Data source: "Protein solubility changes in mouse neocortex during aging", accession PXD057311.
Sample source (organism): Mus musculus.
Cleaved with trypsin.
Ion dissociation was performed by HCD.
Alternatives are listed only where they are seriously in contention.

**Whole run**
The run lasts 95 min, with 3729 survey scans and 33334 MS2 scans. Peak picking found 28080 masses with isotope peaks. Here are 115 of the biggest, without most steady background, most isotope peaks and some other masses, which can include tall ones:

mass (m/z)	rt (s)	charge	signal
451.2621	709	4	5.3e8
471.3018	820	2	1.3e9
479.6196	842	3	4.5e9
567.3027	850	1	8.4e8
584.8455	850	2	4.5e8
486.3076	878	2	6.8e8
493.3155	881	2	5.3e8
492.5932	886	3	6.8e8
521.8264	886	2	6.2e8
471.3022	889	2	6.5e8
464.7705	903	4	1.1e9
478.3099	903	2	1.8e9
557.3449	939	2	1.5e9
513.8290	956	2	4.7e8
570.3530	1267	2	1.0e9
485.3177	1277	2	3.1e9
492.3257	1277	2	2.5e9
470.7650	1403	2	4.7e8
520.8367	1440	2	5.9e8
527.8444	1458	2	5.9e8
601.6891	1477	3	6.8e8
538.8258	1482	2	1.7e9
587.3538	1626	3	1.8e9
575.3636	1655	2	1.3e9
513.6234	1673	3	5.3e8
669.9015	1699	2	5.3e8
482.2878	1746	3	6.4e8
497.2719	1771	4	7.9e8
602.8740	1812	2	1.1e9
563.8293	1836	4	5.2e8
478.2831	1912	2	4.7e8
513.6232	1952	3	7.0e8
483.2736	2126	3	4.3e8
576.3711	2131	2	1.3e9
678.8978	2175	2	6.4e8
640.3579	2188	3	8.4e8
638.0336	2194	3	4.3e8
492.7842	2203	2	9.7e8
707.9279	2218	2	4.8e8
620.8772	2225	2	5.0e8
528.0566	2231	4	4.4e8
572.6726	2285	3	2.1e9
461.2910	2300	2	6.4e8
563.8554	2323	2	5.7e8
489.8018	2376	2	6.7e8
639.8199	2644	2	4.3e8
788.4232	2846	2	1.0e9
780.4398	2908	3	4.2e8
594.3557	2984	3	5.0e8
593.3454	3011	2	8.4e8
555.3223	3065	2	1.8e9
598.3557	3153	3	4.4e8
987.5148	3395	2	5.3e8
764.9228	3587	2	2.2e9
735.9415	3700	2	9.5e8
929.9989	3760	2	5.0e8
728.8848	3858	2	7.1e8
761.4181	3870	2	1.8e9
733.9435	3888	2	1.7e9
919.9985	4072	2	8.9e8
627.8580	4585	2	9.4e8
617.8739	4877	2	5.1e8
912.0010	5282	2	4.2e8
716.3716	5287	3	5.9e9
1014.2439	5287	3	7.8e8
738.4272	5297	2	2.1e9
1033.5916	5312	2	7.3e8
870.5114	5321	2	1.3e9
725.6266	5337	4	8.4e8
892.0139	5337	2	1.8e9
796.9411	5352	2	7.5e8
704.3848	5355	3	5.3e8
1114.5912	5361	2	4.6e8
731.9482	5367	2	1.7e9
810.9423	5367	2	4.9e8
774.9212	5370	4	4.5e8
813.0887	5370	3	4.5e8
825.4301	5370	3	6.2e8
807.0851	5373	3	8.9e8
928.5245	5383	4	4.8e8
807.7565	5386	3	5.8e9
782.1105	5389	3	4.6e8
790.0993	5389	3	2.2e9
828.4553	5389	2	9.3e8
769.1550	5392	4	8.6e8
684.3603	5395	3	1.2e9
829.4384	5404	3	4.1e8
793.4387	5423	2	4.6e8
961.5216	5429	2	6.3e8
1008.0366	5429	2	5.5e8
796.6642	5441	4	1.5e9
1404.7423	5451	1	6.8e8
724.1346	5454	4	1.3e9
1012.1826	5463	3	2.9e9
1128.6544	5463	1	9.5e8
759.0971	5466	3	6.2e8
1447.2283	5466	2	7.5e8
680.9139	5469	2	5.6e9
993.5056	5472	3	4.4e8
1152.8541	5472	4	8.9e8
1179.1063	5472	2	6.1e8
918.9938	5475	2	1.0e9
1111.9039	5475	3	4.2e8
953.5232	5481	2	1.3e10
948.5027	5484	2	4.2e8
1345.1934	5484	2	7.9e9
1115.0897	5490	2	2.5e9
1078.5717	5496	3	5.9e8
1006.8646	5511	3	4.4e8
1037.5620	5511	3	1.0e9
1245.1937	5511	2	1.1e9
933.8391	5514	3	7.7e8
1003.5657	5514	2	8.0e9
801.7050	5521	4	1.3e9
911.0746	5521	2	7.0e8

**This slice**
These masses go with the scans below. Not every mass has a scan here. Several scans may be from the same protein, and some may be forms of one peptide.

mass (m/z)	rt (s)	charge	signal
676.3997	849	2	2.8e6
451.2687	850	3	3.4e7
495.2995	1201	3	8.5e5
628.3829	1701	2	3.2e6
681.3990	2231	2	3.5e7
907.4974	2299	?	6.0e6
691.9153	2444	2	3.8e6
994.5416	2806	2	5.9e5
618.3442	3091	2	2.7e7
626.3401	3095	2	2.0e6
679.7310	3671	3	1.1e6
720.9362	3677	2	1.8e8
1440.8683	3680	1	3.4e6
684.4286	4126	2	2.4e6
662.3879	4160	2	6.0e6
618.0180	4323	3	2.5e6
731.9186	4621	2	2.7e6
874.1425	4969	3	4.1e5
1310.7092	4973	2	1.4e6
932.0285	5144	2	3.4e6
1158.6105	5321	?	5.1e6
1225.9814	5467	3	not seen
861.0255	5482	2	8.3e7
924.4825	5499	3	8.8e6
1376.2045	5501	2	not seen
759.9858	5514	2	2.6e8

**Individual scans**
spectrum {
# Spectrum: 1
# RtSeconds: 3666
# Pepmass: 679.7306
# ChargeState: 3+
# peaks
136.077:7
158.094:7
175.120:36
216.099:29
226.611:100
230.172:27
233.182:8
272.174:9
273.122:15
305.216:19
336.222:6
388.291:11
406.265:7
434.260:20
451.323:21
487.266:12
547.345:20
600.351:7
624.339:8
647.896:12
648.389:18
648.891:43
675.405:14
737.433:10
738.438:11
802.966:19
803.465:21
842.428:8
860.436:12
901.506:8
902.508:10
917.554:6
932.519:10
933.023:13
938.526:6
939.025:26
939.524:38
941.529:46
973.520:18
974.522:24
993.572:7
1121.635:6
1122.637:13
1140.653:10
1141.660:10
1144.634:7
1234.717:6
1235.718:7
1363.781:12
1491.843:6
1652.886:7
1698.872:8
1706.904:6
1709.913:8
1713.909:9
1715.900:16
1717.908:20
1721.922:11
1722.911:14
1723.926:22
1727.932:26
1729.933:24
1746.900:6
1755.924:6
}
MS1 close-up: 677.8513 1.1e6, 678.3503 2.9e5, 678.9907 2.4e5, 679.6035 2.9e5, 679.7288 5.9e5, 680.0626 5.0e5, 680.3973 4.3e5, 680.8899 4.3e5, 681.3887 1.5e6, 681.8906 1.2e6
Peptide call: (+304.21)-ELQQLQQEK(+304.21)ER
Assignment confidence: fairly confident
Other possibilities: nothing close
Source protein: Nitric oxide-associated protein 1 (Noa1, Q9JJG9)
Assigned peaks: 158.094 y1-17; 175.120 y1; 305.216 intact tag; 406.265 a1; 434.260 b1; 547.345 b2; 675.405 b3; 803.465 b4; 993.572 y5; 1121.635 y6; 1234.717 y7; 1235.718 y7+i

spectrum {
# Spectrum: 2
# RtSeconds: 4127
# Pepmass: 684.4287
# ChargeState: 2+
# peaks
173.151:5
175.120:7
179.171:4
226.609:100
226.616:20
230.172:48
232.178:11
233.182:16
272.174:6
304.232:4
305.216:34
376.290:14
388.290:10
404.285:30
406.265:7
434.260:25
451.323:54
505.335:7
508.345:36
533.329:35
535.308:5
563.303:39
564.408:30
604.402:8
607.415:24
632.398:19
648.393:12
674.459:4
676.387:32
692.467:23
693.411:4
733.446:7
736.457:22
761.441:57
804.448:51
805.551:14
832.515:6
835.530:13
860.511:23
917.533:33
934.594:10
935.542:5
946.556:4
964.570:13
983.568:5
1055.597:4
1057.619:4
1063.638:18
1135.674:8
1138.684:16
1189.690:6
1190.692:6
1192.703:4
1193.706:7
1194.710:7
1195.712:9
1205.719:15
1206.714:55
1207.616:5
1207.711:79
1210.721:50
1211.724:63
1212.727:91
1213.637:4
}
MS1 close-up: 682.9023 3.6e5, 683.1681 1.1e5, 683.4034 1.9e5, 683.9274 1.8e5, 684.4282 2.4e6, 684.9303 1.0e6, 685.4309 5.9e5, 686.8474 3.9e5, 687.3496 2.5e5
Peptide call: (+304.21)-VEVEVGK(+304.21)
Assignment confidence: confident
Other possibilities: nothing close
Source protein: Metal transporter CNNM1 (Cnnm1, Q0GA42)
Assigned peaks: 305.216 intact tag; 376.290 a1; 404.285 b1; 451.323 y1; 505.335 a2; 508.345 y2; 533.329 b2; 604.402 a3; 607.415 y3; 632.398 b3; 733.446 a4; 736.457 y4; 761.441 b4; 832.515 a5; 835.530 y5; 860.511 b5; 917.533 b6; 946.556 y6-18; 964.570 y6

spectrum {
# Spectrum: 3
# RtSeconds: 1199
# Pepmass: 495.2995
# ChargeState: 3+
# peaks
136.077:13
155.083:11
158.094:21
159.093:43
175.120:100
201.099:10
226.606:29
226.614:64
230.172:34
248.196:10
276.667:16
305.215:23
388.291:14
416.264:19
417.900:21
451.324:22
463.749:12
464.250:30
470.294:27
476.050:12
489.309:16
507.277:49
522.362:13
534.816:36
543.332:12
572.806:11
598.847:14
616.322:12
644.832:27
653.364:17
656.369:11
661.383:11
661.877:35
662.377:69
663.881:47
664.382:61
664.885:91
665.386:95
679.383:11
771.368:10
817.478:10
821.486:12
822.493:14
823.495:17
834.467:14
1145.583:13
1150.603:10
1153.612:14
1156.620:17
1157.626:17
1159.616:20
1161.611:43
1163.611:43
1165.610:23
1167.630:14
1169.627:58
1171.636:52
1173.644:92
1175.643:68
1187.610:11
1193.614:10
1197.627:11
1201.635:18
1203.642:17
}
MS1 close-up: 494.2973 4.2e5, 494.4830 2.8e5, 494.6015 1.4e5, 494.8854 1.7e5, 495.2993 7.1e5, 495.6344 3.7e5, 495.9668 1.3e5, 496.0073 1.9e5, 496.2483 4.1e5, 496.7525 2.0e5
Peptide call: (+304.21)-SDK(+304.21)EQLR
Assignment confidence: fairly confident
Other possibilities: nothing close
Source protein: Cullin-associated NEDD8-dissociated protein 2 (Cand2, Q6ZQ73) (or a close relative)
Assigned peaks: 158.094 y1-17; 175.120 y1; 305.215 intact tag; 416.264 y3; 470.294 b3^2; 489.309 y5^2; 507.277 b2; 534.816 b4^2; 598.847 b5^2

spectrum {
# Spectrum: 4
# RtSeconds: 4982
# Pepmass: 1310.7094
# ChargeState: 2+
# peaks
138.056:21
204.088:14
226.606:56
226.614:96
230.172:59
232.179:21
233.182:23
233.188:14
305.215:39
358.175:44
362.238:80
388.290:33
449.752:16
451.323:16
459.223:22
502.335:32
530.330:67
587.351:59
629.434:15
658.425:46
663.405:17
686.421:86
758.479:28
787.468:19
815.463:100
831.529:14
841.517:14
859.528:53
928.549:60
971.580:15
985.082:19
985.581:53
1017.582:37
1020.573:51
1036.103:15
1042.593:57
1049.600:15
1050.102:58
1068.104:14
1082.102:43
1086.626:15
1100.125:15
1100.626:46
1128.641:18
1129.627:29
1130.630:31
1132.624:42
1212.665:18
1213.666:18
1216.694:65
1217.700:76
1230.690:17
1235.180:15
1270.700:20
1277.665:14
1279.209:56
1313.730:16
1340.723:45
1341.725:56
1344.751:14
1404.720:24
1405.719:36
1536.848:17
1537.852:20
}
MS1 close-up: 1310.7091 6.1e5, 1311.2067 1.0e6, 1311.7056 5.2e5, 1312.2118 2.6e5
Peptide call: (+304.21)-GPAGVELNSM(+15.99)QPVK(+304.21)ETPGNA
Assignment confidence: confident
Other possibilities: nothing close
Source protein: Solute carrier family 2, facilitated glucose transporter member 3 (Slc2a3, P32037)
Assigned peaks: 305.215 intact tag; 358.175 y4; 362.238 b1; 459.223 y5; 502.335 a3; 530.330 b3; 587.351 b4; 629.434 int(PVK(+304.21)); 658.425 a5; 663.405 int(K(+304.21)ET); 686.421 b5; 758.479 int(PVK(+304.21)E); 787.468 a6; 815.463 b6; 859.528 int(PVK(+304.21)ET); 928.549 b7; 1020.573 y7; 1042.593 b8; 1129.627 b9; 1130.630 b9+i; 1212.665 b10-64; 1213.666 b10-64+i; 1216.694 y9; 1217.700 y9+i; 1340.723 b11-64; 1341.725 b11-64+i; 1344.751 y10; 1404.720 b11; 1405.719 b11+i; 1536.848 b13-64; 1537.852 b13-64+i

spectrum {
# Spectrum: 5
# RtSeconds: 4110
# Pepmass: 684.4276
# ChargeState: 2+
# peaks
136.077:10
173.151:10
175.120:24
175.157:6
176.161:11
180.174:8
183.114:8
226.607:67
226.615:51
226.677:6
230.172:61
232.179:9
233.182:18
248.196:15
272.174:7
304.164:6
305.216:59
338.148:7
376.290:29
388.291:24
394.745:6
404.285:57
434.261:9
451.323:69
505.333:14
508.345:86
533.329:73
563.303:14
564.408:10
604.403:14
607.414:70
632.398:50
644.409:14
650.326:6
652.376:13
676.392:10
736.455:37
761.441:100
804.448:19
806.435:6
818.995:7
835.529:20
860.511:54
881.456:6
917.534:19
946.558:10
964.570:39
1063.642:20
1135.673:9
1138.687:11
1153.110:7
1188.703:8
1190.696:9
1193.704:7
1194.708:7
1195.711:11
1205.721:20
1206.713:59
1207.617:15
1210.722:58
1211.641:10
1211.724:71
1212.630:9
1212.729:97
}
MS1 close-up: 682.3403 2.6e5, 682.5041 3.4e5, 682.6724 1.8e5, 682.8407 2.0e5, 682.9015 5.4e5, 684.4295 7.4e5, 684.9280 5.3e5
Same precursor as scan 2 and at about the same time. The peaks in common include scan 2's b5, b6, y1, y2, y3, y4, y5 and y6.
Peptide call: (+304.21)-VEVEVGK(+304.21)
Assignment confidence: confident
Other possibilities: nothing close
Source protein: Metal transporter CNNM1 (Cnnm1, Q0GA42)
Assigned peaks: 305.216 intact tag; 376.290 a1; 404.285 b1; 451.323 y1; 505.333 a2; 508.345 y2; 533.329 b2; 604.403 a3; 607.414 y3; 632.398 b3; 736.455 y4; 761.441 b4; 835.529 y5; 860.511 b5; 917.534 b6; 946.558 y6-18; 964.570 y6

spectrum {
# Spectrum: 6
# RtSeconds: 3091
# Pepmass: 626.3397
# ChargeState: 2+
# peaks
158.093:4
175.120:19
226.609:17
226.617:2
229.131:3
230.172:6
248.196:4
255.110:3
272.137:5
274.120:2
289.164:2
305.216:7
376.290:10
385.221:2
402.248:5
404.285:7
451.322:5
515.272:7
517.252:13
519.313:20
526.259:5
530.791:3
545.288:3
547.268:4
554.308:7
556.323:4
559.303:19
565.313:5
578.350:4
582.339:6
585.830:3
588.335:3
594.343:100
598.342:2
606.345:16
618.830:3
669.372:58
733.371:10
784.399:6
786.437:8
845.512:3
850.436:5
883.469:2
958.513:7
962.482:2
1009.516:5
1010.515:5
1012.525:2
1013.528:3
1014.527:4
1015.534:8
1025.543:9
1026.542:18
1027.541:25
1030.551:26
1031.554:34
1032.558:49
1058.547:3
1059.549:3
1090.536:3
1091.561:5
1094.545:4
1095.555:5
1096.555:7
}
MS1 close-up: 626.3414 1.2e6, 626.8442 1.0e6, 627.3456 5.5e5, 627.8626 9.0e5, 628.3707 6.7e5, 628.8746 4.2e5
Peptide call: (+304.21)-VDSPM(+15.99)LNR
Assignment confidence: confident
Other possibilities: nothing close
Source protein: Serine/threonine-protein kinase BRSK2 (Brsk2, Q69Z98)
Assigned peaks: 158.093 y1-17; 175.120 y1; 272.137 y2-17; 289.164 y2; 305.216 intact tag; 376.290 a1; 385.221 y3-17; 402.248 y3; 404.285 b1; 519.313 b2; 578.350 a3; 582.339 y5-64; 588.335 b3-18; 594.343 precursor-64^2; 606.345 b3; 669.372 y6-64; 733.371 y6; 784.399 y7-64; 786.437 b5-64; 850.436 b5; 1059.549 b7-18

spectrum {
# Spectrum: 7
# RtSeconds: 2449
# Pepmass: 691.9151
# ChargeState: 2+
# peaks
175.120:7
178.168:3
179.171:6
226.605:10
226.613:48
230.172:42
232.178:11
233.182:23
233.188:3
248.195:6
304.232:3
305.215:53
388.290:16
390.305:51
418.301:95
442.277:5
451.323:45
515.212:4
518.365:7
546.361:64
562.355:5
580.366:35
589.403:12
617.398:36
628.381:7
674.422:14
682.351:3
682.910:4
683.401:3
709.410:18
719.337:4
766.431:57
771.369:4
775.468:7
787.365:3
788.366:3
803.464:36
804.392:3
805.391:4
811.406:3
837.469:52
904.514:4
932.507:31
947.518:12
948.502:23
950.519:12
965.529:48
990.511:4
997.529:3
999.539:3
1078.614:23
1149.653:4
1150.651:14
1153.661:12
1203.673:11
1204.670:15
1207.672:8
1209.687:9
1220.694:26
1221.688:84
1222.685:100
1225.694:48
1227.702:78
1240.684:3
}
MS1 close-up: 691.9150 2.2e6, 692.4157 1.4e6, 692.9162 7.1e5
Peptide call: (+304.21)-IQAGEEK(+304.21)
Assignment confidence: confident
Other possibilities: nothing close
Source protein: Long-chain fatty acid transport protein 4 (Slc27a4, Q91VE0)
Assigned peaks: 305.215 intact tag; 390.305 a1; 418.301 b1; 451.323 y1; 518.365 a2; 546.361 b2; 562.355 y2-18; 580.366 y2; 589.403 a3; 617.398 b3; 674.422 b4; 682.910 precursor-18^2; 683.401 precursor-17^2; 709.410 y3; 766.431 y4; 775.468 a5; 803.464 b5; 837.469 y5; 904.514 a6; 932.507 b6; 947.518 y6-18; 948.502 y6-17; 965.529 y6

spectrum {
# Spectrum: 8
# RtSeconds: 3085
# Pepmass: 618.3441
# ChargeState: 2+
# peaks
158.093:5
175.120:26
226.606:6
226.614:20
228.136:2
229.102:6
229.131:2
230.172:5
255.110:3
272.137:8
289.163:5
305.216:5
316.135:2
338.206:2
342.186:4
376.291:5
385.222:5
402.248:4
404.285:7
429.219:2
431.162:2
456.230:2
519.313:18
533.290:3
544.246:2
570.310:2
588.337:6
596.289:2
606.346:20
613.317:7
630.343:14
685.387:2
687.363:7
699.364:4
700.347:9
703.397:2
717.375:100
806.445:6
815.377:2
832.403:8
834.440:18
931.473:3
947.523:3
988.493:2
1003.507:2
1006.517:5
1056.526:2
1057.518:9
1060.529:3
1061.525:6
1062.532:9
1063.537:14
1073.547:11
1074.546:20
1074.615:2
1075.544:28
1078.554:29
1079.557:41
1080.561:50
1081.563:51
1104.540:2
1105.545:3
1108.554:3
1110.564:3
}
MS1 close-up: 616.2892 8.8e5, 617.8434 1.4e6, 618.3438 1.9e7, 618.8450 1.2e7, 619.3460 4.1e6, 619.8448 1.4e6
Relative to scan 6, the neutral mass is about 15.99 Da lighter. Recurring here: that scan's b1, b2, b3, y1, y2 and y3. Moved by the same mass: scan 6's b5 to 834.440, y6 to 717.375.
Peptide call: (+304.21)-VDSPMLNR
Assignment confidence: confident
Other possibilities: nothing close
Source protein: Serine/threonine-protein kinase BRSK2 (Brsk2, Q69Z98)
Assigned peaks: 158.093 y1-17; 175.120 y1; 228.136 int(LN); 229.102 int(PM); 272.137 y2-17; 289.163 y2; 305.216 intact tag; 316.135 int(SPM); 342.186 int(PML); 376.291 a1; 385.222 y3-17; 402.248 y3; 404.285 b1; 429.219 int(SPML); 431.162 int(DSPM); 456.230 int(PMLN); 519.313 b2; 533.290 y4; 588.337 b3-18; 606.346 b3; 613.317 y5-17; 630.343 y5; 685.387 b4-18; 699.364 y6-18; 700.347 y6-17; 703.397 b4; 717.375 y6; 806.445 a5; 815.377 y7-17; 832.403 y7; 834.440 b5; 947.523 b6

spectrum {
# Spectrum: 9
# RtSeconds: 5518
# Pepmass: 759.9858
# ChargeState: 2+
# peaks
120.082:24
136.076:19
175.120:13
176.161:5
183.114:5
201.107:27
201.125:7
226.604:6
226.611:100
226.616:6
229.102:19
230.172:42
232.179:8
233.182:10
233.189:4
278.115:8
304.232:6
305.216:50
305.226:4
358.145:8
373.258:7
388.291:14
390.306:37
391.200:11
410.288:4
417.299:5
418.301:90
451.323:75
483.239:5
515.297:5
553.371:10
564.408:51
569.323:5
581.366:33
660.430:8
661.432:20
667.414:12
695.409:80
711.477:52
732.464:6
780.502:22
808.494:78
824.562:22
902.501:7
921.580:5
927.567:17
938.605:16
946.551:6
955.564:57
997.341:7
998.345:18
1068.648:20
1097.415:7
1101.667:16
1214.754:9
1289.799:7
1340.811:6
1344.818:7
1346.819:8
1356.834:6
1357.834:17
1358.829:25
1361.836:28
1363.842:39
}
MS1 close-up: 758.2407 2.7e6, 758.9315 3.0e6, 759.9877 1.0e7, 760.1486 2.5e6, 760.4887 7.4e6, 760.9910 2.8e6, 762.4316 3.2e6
Peptide call: (+304.21)-LYNLFLK(+304.21)
Assignment confidence: confident
Other possibilities: nothing close
Source protein: Succinate--CoA ligase [ADP-forming] subunit beta, mitochondrial (Sucla2, Q9Z2I9)
Assigned peaks: 120.082 imm(F); 136.076 imm(Y); 278.115 int(YN); 305.216 intact tag; 390.306 a1; 391.200 int(YNL); 418.301 b1; 451.323 y1; 553.371 a2; 564.408 y2; 581.366 b2; 667.414 a3; 695.409 b3; 711.477 y3; 780.502 a4; 808.494 b4; 824.562 y4; 921.580 y5-17; 927.567 a5; 938.605 y5; 955.564 b5; 1068.648 b6; 1101.667 y6

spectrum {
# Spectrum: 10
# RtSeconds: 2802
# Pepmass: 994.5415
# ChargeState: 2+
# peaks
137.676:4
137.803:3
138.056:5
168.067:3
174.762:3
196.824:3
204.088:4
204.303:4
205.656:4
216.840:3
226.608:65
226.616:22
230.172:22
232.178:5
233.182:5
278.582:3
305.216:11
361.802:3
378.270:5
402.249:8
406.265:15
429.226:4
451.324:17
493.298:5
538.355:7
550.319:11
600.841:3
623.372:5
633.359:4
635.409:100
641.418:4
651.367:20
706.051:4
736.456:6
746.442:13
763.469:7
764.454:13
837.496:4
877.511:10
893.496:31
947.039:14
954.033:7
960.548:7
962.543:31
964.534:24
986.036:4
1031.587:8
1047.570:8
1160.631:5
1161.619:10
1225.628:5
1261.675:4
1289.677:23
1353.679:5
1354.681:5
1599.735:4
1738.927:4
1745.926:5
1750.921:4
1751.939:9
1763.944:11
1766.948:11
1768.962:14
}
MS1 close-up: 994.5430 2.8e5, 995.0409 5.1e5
Peptide call: (+304.21)-TSGTLEAM(+15.99)NQPSK(+304.21)
Assignment confidence: confident
Other possibilities: nothing close
Source protein: Arf-GAP with SH3 domain, ANK repeat and PH domain-containing protein 2 (Asap2, Q7SIG6)
Assigned peaks: 305.216 intact tag; 378.270 a1; 406.265 b1; 451.324 y1; 493.298 b2; 538.355 y2; 550.319 b3; 623.372 a4; 633.359 b4-18; 635.409 y3; 651.367 b4; 736.456 a5; 746.442 b5-18; 763.469 y4; 764.454 b5; 877.511 y5; 893.496 b6; 960.548 y6-64; 962.543 precursor-64^2; 964.534 b7; 986.036 precursor-17^2; 1031.587 y7-64; 1047.570 b8-64; 1160.631 y8-64; 1161.619 b9-64; 1289.677 b10-64; 1353.679 b10; 1354.681 b10+i

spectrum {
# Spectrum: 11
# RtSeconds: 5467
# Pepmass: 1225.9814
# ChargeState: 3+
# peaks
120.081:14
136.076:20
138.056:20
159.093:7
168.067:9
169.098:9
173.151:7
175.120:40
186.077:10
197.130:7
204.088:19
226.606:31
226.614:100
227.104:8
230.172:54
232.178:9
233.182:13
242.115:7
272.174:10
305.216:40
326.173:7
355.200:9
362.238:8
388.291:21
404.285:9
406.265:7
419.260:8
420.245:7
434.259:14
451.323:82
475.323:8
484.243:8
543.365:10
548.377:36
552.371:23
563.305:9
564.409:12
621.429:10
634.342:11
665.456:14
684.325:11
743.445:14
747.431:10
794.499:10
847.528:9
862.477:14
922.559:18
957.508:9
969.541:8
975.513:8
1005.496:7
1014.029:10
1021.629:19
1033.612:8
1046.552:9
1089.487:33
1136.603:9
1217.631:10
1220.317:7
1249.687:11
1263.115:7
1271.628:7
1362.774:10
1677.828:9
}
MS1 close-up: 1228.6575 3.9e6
Peptide call: (+304.21)-EEALNNAFK(+304.21)GDDNTGENNIVQELTK(+304.21)
Assignment confidence: fairly confident
Other possibilities: nothing close
Source protein: Arf-GAP with SH3 domain, ANK repeat and PH domain-containing protein 2 (Asap2, Q7SIG6)
Assigned peaks: 120.081 imm(F); 305.216 intact tag; 406.265 a1; 434.259 b1; 451.323 y1; 552.371 y2; 563.305 b2; 634.342 b3; 665.456 y3; 747.431 b4; 794.499 y4; 922.559 y5; 957.508 b6-18; 975.513 b6; 1014.029 b13^2; 1021.629 y6; 1046.552 b7; 1220.317 precursor-17^3; 1263.115 b18-17^2; 1271.628 b18^2

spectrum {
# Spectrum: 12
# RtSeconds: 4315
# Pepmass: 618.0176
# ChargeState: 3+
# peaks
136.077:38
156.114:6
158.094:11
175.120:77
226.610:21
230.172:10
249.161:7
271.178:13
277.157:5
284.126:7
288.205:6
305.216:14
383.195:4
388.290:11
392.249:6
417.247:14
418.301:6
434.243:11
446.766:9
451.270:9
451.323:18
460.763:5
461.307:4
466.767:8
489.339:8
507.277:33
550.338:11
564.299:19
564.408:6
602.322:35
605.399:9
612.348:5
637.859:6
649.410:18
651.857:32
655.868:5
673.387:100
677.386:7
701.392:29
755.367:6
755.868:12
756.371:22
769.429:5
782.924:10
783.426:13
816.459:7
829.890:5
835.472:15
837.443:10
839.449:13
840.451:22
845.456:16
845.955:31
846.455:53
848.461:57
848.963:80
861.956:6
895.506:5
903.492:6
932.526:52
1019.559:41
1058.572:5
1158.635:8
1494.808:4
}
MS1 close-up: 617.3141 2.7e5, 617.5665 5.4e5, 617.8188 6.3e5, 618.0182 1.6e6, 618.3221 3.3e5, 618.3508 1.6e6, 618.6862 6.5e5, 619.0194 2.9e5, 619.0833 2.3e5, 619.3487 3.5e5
Peptide call: (+304.21)-SDGLRSPGEVVYLR
Assignment confidence: confident
Other possibilities: nothing close
Source protein: Metal transporter CNNM1 (Cnnm1, Q0GA42)
Assigned peaks: 136.077 imm(Y); 158.094 y1-17; 175.120 y1; 249.161 int(YL-28); 271.178 y2-17; 277.157 int(YL); 284.126 int(PGE); 288.205 y2; 305.216 intact tag; 383.195 int(PGEV); 392.249 b1; 417.247 b5^2; 434.243 y3-17; 451.270 y3; 460.763 b6^2; 466.767 y8^2; 507.277 b2; 550.338 y4; 564.299 b3; 602.322 b9^2; 612.348 precursor-17^3; 649.410 y5; 651.857 b10^2; 673.387 y12^2; 677.386 b4; 701.392 b11^2; 782.924 b12^2; 783.426 b12^2+i; 816.459 b5-17; 835.472 y7; 903.492 b6-17; 932.526 y8; 1019.559 y9; 1158.635 y10-17

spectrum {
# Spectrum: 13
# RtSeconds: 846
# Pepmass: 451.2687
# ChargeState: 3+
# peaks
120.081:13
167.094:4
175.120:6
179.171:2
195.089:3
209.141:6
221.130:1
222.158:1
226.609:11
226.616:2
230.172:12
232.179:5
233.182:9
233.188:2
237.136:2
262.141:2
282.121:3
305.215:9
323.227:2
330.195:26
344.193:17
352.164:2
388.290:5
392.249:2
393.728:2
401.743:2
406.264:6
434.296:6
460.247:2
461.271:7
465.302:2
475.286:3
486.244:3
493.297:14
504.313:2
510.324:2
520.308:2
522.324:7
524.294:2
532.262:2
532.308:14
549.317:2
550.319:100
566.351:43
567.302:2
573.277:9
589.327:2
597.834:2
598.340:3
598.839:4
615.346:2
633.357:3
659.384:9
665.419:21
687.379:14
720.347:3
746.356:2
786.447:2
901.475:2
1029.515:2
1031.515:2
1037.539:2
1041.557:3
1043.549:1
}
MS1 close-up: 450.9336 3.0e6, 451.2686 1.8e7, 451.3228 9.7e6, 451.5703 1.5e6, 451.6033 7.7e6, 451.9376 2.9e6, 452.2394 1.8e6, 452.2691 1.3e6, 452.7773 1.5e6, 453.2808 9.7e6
Peptide call: (+304.21)-TSGHVDK(+304.21)
Assignment confidence: confident
Other possibilities: nothing close
Source protein: Glycine--tRNA ligase (Gars1, Q9CZD3)
Assigned peaks: 167.094 int(GH-28); 195.089 int(GH); 209.141 int(HV-28); 237.136 int(HV); 282.121 int(SGH); 305.215 intact tag; 344.193 b4^2; 352.164 int(HVD); 393.728 b5^2; 401.743 y4^2; 406.264 b1; 434.296 y1-17; 465.302 a2; 475.286 b2-18; 493.297 b2; 522.324 a3; 532.308 b3-18; 550.319 b3; 566.351 y2; 659.384 a4; 665.419 y3; 687.379 b4; 786.447 b5; 901.475 b6

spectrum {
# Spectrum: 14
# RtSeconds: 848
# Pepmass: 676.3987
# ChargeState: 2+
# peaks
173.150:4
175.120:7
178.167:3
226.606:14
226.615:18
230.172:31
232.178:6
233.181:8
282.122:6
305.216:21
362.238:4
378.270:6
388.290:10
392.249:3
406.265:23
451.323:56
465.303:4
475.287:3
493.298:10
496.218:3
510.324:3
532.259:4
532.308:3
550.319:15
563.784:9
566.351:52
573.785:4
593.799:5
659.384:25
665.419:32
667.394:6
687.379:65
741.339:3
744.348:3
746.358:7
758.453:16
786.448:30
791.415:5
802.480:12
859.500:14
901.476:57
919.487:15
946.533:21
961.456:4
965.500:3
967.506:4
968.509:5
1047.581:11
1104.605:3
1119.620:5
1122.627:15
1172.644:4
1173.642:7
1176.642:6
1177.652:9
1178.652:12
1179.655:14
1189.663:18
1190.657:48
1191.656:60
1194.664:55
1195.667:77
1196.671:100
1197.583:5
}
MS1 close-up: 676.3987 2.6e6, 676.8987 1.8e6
Same neutral mass as scan 13, in a different charge state and at about the same time. The peaks in common include scan 13's b1, b2, b3, b4, b5, b6, y2 and y3.
Peptide call: (+304.21)-TSGHVDK(+304.21)
Assignment confidence: confident
Other possibilities: nothing close
Source protein: Glycine--tRNA ligase (Gars1, Q9CZD3)
Assigned peaks: 282.122 int(SGH); 305.216 intact tag; 378.270 a1; 406.265 b1; 451.323 y1; 465.303 a2; 475.287 b2-18; 493.298 b2; 532.308 b3-18; 550.319 b3; 566.351 y2; 659.384 a4; 665.419 y3; 667.394 precursor-18^2; 687.379 b4; 758.453 a5; 786.448 b5; 802.480 y4; 859.500 y5; 901.476 b6; 946.533 y6

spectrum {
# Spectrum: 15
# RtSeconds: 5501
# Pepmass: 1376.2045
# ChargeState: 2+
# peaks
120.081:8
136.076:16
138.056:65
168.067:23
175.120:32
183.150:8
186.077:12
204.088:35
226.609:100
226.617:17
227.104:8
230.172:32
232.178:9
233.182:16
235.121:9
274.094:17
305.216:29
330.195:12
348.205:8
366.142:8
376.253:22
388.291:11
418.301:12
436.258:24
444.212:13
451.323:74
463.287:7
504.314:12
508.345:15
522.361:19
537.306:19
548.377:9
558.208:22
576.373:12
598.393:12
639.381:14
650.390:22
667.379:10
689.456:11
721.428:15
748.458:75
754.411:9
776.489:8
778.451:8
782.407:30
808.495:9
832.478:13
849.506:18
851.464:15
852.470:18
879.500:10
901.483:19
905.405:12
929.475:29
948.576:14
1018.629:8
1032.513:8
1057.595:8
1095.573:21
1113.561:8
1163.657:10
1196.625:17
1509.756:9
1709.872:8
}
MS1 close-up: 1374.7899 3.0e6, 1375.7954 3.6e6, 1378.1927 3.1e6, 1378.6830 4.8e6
Peptide call: (+304.21)-ASLLSFQDEEEENEEVFK(+304.21)
Assignment confidence: fairly confident
Other possibilities: nothing close
Source protein: PAX3- and PAX7-binding protein 1 (Paxbp1, P58501)
Assigned peaks: 120.081 imm(F); 305.216 intact tag; 376.253 b1; 451.323 y1; 463.287 b2; 548.377 a3; 576.373 b3; 598.393 y2; 689.456 b4; 776.489 b5; 808.495 y4-18

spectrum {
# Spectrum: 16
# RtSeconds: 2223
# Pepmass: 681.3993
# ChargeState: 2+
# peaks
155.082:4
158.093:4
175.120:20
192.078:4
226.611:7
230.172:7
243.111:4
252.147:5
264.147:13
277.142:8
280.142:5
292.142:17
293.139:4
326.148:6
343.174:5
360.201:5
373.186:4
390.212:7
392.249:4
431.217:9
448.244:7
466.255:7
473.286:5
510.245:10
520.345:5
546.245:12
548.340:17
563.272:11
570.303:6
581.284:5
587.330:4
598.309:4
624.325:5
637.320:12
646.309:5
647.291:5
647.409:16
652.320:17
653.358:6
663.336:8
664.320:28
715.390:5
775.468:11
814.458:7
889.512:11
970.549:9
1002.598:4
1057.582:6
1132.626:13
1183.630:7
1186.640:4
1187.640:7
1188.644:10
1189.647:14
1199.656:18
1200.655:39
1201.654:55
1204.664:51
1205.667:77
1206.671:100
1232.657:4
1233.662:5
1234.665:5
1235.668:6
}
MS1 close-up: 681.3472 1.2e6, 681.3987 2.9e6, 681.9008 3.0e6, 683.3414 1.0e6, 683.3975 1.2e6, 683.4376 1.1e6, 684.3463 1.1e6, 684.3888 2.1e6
Peptide call: (+304.21)-SGVVQNIGQR
Assignment confidence: confident
Other possibilities: nothing close
Source protein: Small ribosomal subunit protein uS5m (Mrps5, Q99N87)
Assigned peaks: 158.093 y1-17; 175.120 y1; 343.174 y3-17; 360.201 y3; 392.249 b1; 473.286 y4; 520.345 a3; 548.340 b3; 570.303 y5-17; 587.330 y5; 647.409 b4; 715.390 y6; 775.468 b5; 814.458 y7; 889.512 b6; 970.549 y9; 1002.598 b7

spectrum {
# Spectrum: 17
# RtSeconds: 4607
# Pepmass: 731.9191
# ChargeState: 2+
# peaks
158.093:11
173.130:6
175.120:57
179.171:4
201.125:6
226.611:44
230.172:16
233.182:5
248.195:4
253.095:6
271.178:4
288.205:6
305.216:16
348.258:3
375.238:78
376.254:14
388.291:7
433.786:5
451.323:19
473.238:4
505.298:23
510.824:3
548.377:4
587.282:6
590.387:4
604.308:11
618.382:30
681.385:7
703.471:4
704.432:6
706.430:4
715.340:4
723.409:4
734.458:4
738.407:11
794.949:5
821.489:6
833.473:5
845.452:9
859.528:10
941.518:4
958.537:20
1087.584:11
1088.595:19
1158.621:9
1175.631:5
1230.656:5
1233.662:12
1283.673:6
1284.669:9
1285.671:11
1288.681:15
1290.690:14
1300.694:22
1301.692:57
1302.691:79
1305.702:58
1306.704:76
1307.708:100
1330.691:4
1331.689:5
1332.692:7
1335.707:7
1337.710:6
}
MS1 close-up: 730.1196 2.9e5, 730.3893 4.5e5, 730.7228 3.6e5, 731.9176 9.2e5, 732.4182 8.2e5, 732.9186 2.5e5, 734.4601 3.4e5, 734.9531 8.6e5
Peptide call: (+304.21)-AELLQGGDSLR
Assignment confidence: confident
Other possibilities: nothing close
Source protein: Vesicle transport protein SEC20 (Bnip1, Q6QD59)
Assigned peaks: 158.093 y1-17; 175.120 y1; 271.178 y2-17; 288.205 y2; 305.216 intact tag; 348.258 a1; 375.238 y3; 376.254 b1; 473.238 y4-17; 505.298 b2; 587.282 y6-17; 590.387 a3; 604.308 y6; 618.382 b3; 715.340 y7-17; 723.409 precursor-17^2; 845.452 y8; 859.528 b5; 941.518 y9-17; 958.537 y9; 1087.584 y10; 1088.595 b8; 1175.631 b9

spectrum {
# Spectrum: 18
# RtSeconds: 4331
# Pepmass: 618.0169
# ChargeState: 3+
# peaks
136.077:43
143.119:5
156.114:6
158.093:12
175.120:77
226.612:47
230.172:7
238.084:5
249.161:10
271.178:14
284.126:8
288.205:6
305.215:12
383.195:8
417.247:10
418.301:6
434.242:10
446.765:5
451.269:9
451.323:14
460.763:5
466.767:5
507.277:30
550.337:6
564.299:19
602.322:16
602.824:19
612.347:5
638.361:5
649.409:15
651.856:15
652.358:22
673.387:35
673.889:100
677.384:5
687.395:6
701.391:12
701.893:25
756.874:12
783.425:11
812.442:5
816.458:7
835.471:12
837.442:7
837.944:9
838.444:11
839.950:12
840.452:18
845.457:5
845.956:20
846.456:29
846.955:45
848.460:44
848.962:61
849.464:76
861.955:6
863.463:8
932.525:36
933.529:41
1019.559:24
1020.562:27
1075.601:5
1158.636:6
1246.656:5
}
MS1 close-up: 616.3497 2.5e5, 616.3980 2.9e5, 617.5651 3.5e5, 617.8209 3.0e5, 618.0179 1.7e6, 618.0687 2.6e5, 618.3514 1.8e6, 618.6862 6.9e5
Same precursor as scan 12 and at about the same time. Shared peaks include scan 12's y3, y4, y5, y7, y8, y8^2, y9 and y12^2.
Peptide call: (+304.21)-SDGLRSPGEVVYLR
Assignment confidence: confident
Other possibilities: nothing close
Source protein: Metal transporter CNNM1 (Cnnm1, Q0GA42)
Assigned peaks: 136.077 imm(Y); 158.093 y1-17; 175.120 y1; 271.178 y2-17; 284.126 int(PGE); 288.205 y2; 305.215 intact tag; 383.195 int(PGEV); 417.247 b5^2; 434.242 y3-17; 451.269 y3; 460.763 b6^2; 466.767 y8^2; 507.277 b2; 550.337 y4; 564.299 b3; 602.322 b9^2; 602.824 b9^2+i; 612.347 precursor-17^3; 649.409 y5; 651.856 b10^2; 652.358 b10^2+i; 673.387 y12^2; 677.384 b4; 701.391 b11^2; 816.458 b5-17; 835.471 y7; 932.525 y8; 933.529 y8+i; 1019.559 y9; 1020.562 y9+i; 1158.636 y10-17

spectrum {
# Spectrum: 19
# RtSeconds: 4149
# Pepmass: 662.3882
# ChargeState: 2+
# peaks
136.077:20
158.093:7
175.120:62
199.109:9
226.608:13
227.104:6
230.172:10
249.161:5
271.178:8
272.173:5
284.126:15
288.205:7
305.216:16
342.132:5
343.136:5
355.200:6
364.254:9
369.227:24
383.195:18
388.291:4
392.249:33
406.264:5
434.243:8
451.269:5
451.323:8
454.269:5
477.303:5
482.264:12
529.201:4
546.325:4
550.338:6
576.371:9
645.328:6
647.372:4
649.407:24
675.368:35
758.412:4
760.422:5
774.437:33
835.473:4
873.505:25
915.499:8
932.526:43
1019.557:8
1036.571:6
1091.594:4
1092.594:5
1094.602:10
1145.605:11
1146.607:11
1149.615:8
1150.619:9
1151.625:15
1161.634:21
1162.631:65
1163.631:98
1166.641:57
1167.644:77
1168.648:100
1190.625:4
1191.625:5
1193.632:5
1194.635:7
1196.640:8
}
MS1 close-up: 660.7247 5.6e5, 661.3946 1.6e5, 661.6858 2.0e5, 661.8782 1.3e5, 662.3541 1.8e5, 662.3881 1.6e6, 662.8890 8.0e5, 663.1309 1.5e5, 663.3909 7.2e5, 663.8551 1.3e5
Compared with scan 18, this peptide measures about 528.27 Da lighter. The peaks in common include that scan's y1, y2, y3, y4, y5, y7 and y8.
Peptide call: (+304.21)-SPGEVVYLR
Assignment confidence: confident
Other possibilities: nothing close
Source protein: Metal transporter CNNM1 (Cnnm1, Q0GA42)
Assigned peaks: 136.077 imm(Y); 158.093 y1-17; 175.120 y1; 271.178 y2-17; 284.126 int(PGE); 288.205 y2; 305.216 intact tag; 364.254 a1; 383.195 int(PGEV); 392.249 b1; 434.243 y3-17; 451.269 y3; 482.264 int(PGEVV); 546.325 b3; 550.338 y4; 645.328 int(PGEVVY); 647.372 a4; 649.407 y5; 675.368 b4; 774.437 b5; 835.473 y7; 873.505 b6; 915.499 y8-17; 932.526 y8; 1036.571 b7

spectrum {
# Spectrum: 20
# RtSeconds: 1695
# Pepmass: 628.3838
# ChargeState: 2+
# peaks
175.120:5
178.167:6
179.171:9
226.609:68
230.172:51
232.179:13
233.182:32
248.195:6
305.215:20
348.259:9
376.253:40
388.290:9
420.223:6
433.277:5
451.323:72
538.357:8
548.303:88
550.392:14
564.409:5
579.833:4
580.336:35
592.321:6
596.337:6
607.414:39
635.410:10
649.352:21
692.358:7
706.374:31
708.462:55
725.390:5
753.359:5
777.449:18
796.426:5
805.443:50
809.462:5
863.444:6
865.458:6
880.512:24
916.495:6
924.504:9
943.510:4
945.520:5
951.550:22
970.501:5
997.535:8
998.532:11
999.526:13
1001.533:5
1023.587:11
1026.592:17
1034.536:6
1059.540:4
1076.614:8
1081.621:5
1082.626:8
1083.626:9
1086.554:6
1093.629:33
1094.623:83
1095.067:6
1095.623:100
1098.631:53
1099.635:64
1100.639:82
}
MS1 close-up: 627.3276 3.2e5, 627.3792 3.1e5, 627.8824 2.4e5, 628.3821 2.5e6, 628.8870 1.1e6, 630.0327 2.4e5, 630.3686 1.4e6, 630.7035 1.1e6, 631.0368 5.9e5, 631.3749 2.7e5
Peptide call: (+304.21)-AGDTGVK(+304.21)
Assignment confidence: confident
Other possibilities: nothing close
Source protein: Huntingtin-interacting protein 1 (Hip1, Q8VD75)
Assigned peaks: 305.215 intact tag; 348.259 a1; 376.253 b1; 433.277 b2; 451.323 y1; 548.303 b3; 550.392 y2; 607.414 y3; 649.352 b4; 706.374 b5; 708.462 y4; 777.449 a6; 805.443 b6; 880.512 y6

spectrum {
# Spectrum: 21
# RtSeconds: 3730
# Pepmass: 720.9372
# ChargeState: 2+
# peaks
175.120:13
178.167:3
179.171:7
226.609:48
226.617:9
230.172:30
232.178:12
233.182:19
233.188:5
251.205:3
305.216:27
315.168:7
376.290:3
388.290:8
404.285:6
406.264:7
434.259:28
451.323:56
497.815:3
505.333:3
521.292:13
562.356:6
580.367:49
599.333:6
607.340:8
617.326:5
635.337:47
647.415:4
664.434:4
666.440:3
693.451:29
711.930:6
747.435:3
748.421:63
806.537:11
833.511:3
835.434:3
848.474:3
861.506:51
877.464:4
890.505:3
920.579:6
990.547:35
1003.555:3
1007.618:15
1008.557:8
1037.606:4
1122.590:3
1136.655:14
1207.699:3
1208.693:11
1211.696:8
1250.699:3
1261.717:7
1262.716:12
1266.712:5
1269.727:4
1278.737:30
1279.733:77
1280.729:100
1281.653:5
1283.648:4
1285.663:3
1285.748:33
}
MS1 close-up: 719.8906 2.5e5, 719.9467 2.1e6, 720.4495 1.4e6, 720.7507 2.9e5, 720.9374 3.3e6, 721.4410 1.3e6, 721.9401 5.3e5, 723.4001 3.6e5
Peptide call: (+304.21)-ESNLIEK(+304.21)
Assignment confidence: confident
Other possibilities: nothing close
Source protein: Metaxin (Mtx3, D3YTP3)
Assigned peaks: 305.216 intact tag; 315.168 int(SNL); 406.264 a1; 434.259 b1; 451.323 y1; 521.292 b2; 562.356 y2-18; 580.367 y2; 607.340 a3; 617.326 b3-18; 635.337 b3; 693.451 y3; 711.930 precursor-18^2; 748.421 b4; 806.537 y4; 833.511 a5; 861.506 b5; 920.579 y5; 990.547 b6; 1007.618 y6

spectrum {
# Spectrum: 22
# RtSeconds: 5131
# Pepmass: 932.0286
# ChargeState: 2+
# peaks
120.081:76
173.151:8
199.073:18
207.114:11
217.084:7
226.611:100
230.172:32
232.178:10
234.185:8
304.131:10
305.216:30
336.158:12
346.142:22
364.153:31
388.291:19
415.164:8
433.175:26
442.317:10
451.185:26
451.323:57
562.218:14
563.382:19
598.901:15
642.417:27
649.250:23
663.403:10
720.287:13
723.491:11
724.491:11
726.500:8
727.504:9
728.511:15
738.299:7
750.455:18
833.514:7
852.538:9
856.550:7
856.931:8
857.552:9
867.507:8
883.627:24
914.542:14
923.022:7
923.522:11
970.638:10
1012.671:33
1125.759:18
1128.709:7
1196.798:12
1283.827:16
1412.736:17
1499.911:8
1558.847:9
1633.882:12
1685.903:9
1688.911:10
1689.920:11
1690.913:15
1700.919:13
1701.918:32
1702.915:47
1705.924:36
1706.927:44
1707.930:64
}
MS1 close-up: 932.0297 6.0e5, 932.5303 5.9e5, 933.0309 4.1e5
Peptide call: (+42.01)-SSFSESALEK(+304.21)K(+304.21)
Assignment confidence: confident
Other possibilities: nothing close
Source protein: Regulation of nuclear pre-mRNA domain-containing protein 1B (Rprd1b, Q9CSU0)
Assigned peaks: 120.081 imm(F); 199.073 b2-18; 217.084 b2; 305.216 intact tag; 336.158 a3; 346.142 b3-18; 364.153 b3; 433.175 b4-18; 451.185 b4; 451.323 y1; 562.218 b5-18; 598.901 y5^2; 642.417 y6^2; 649.250 b6-18; 720.287 b7-18; 738.299 b7; 750.455 y8^2; 867.507 y10^2; 883.627 y2; 923.022 precursor-18^2; 923.522 precursor-17^2; 1012.671 y3; 1125.759 y4; 1196.798 y5; 1283.827 y6; 1412.736 b10; 1499.911 y8

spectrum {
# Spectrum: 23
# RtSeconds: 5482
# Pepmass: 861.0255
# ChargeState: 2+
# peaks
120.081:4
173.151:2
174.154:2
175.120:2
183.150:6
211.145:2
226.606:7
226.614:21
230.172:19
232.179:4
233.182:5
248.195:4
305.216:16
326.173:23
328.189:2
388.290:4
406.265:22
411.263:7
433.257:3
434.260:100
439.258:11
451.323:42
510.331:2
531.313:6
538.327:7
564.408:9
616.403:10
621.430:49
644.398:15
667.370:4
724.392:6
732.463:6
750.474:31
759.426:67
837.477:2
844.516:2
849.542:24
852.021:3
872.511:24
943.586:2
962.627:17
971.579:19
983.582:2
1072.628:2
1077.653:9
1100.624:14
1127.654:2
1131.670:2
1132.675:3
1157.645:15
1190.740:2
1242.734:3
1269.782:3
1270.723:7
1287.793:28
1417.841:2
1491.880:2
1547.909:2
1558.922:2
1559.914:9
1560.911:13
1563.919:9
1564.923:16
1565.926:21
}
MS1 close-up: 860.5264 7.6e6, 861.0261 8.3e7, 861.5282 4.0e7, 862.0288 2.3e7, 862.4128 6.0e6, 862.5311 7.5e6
Peptide call: (+304.21)-EPIDIVEGIK(+304.21)
Assignment confidence: confident
Other possibilities: nothing close
Source protein: Succinate--CoA ligase [ADP-forming] subunit beta, mitochondrial (Sucla2, Q9Z2I9)
Assigned peaks: 183.150 int(PI-28); 211.145 int(PI); 305.216 intact tag; 326.173 int(PID); 328.189 int(DIV); 406.265 a1; 434.260 b1; 439.258 int(PIDI); 451.323 y1; 531.313 b2; 538.327 int(PIDIV); 564.408 y2; 616.403 a3; 621.430 y3; 644.398 b3; 667.370 int(PIDIVE); 732.463 y4-18; 750.474 y4; 759.426 b4; 844.516 a5; 849.542 y5; 852.021 precursor-18^2; 872.511 b5; 943.586 a6; 962.627 y6; 971.579 b6; 1072.628 a7; 1077.653 y7; 1100.624 b7; 1157.645 b8; 1190.740 y8; 1242.734 a9; 1269.782 y9-18; 1270.723 b9; 1287.793 y9

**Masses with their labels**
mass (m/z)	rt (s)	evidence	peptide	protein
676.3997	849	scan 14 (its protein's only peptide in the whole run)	(+304.21)-TSGHVDK(+304.21)	Gars1 (rests on one peptide)
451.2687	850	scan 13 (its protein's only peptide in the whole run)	(+304.21)-TSGHVDK(+304.21)	Gars1 (rests on one peptide)
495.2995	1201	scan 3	(+304.21)-SDK(+304.21)EQLR	Cand2 (or a close relative)
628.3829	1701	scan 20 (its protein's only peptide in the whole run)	(+304.21)-AGDTGVK(+304.21)	Hip1 (rests on one peptide)
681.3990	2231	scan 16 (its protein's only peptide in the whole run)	(+304.21)-SGVVQNIGQR	Mrps5 (rests on one peptide)
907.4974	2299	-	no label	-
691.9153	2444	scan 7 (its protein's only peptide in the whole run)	(+304.21)-IQAGEEK(+304.21)	Slc27a4 (rests on one peptide)
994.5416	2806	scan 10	(+304.21)-TSGTLEAM(+15.99)NQPSK(+304.21)	Asap2
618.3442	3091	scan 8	(+304.21)-VDSPMLNR	Brsk2
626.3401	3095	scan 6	(+304.21)-VDSPM(+15.99)LNR	Brsk2
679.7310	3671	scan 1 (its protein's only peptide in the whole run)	(+304.21)-ELQQLQQEK(+304.21)ER	Noa1 (rests on one peptide)
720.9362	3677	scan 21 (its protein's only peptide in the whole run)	(+304.21)-ESNLIEK(+304.21)	Mtx3 (rests on one peptide)
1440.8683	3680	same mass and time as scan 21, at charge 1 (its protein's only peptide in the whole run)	(+304.21)-ESNLIEK(+304.21)	Mtx3 (rests on one peptide)
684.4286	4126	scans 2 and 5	(+304.21)-VEVEVGK(+304.21)	Cnnm1
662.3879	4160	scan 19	(+304.21)-SPGEVVYLR	Cnnm1
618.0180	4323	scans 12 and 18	(+304.21)-SDGLRSPGEVVYLR	Cnnm1
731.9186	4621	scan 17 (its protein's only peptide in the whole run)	(+304.21)-AELLQGGDSLR	Bnip1 (rests on one peptide)
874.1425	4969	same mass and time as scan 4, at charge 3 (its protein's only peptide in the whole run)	(+304.21)-GPAGVELNSM(+15.99)QPVK(+304.21)ETPGNA	Slc2a3 (rests on one peptide)
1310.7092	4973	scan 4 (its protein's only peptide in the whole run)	(+304.21)-GPAGVELNSM(+15.99)QPVK(+304.21)ETPGNA	Slc2a3 (rests on one peptide)
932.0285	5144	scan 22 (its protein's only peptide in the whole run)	(+42.01)-SSFSESALEK(+304.21)K(+304.21)	Rprd1b (rests on one peptide)
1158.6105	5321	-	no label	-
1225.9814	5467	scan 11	(+304.21)-EEALNNAFK(+304.21)GDDNTGENNIVQELTK(+304.21)	Asap2
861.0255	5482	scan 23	(+304.21)-EPIDIVEGIK(+304.21)	Sucla2
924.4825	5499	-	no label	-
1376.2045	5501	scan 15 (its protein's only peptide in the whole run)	(+304.21)-ASLLSFQDEEEENEEVFK(+304.21)	Paxbp1 (rests on one peptide)
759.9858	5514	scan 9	(+304.21)-LYNLFLK(+304.21)	Sucla2

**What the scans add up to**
- Scans 2, 5, 12, 18 and 19: 3 peptides of Metal transporter CNNM1 (Cnnm1, Q0GA42). These scans cover residues 679-685 and 845-858 of its 951 residues.
- Scans 9 and 23: 2 peptides of Succinate--CoA ligase [ADP-forming] subunit beta, mitochondrial (Sucla2, Q9Z2I9). These scans cover residues 206-215 and 243-249 of its 463 residues.
- Scans 10 and 11: 2 peptides of Arf-GAP with SH3 domain, ANK repeat and PH domain-containing protein 2 (Asap2, Q7SIG6). These scans cover residues 400-424 and 811-823 of its 958 residues.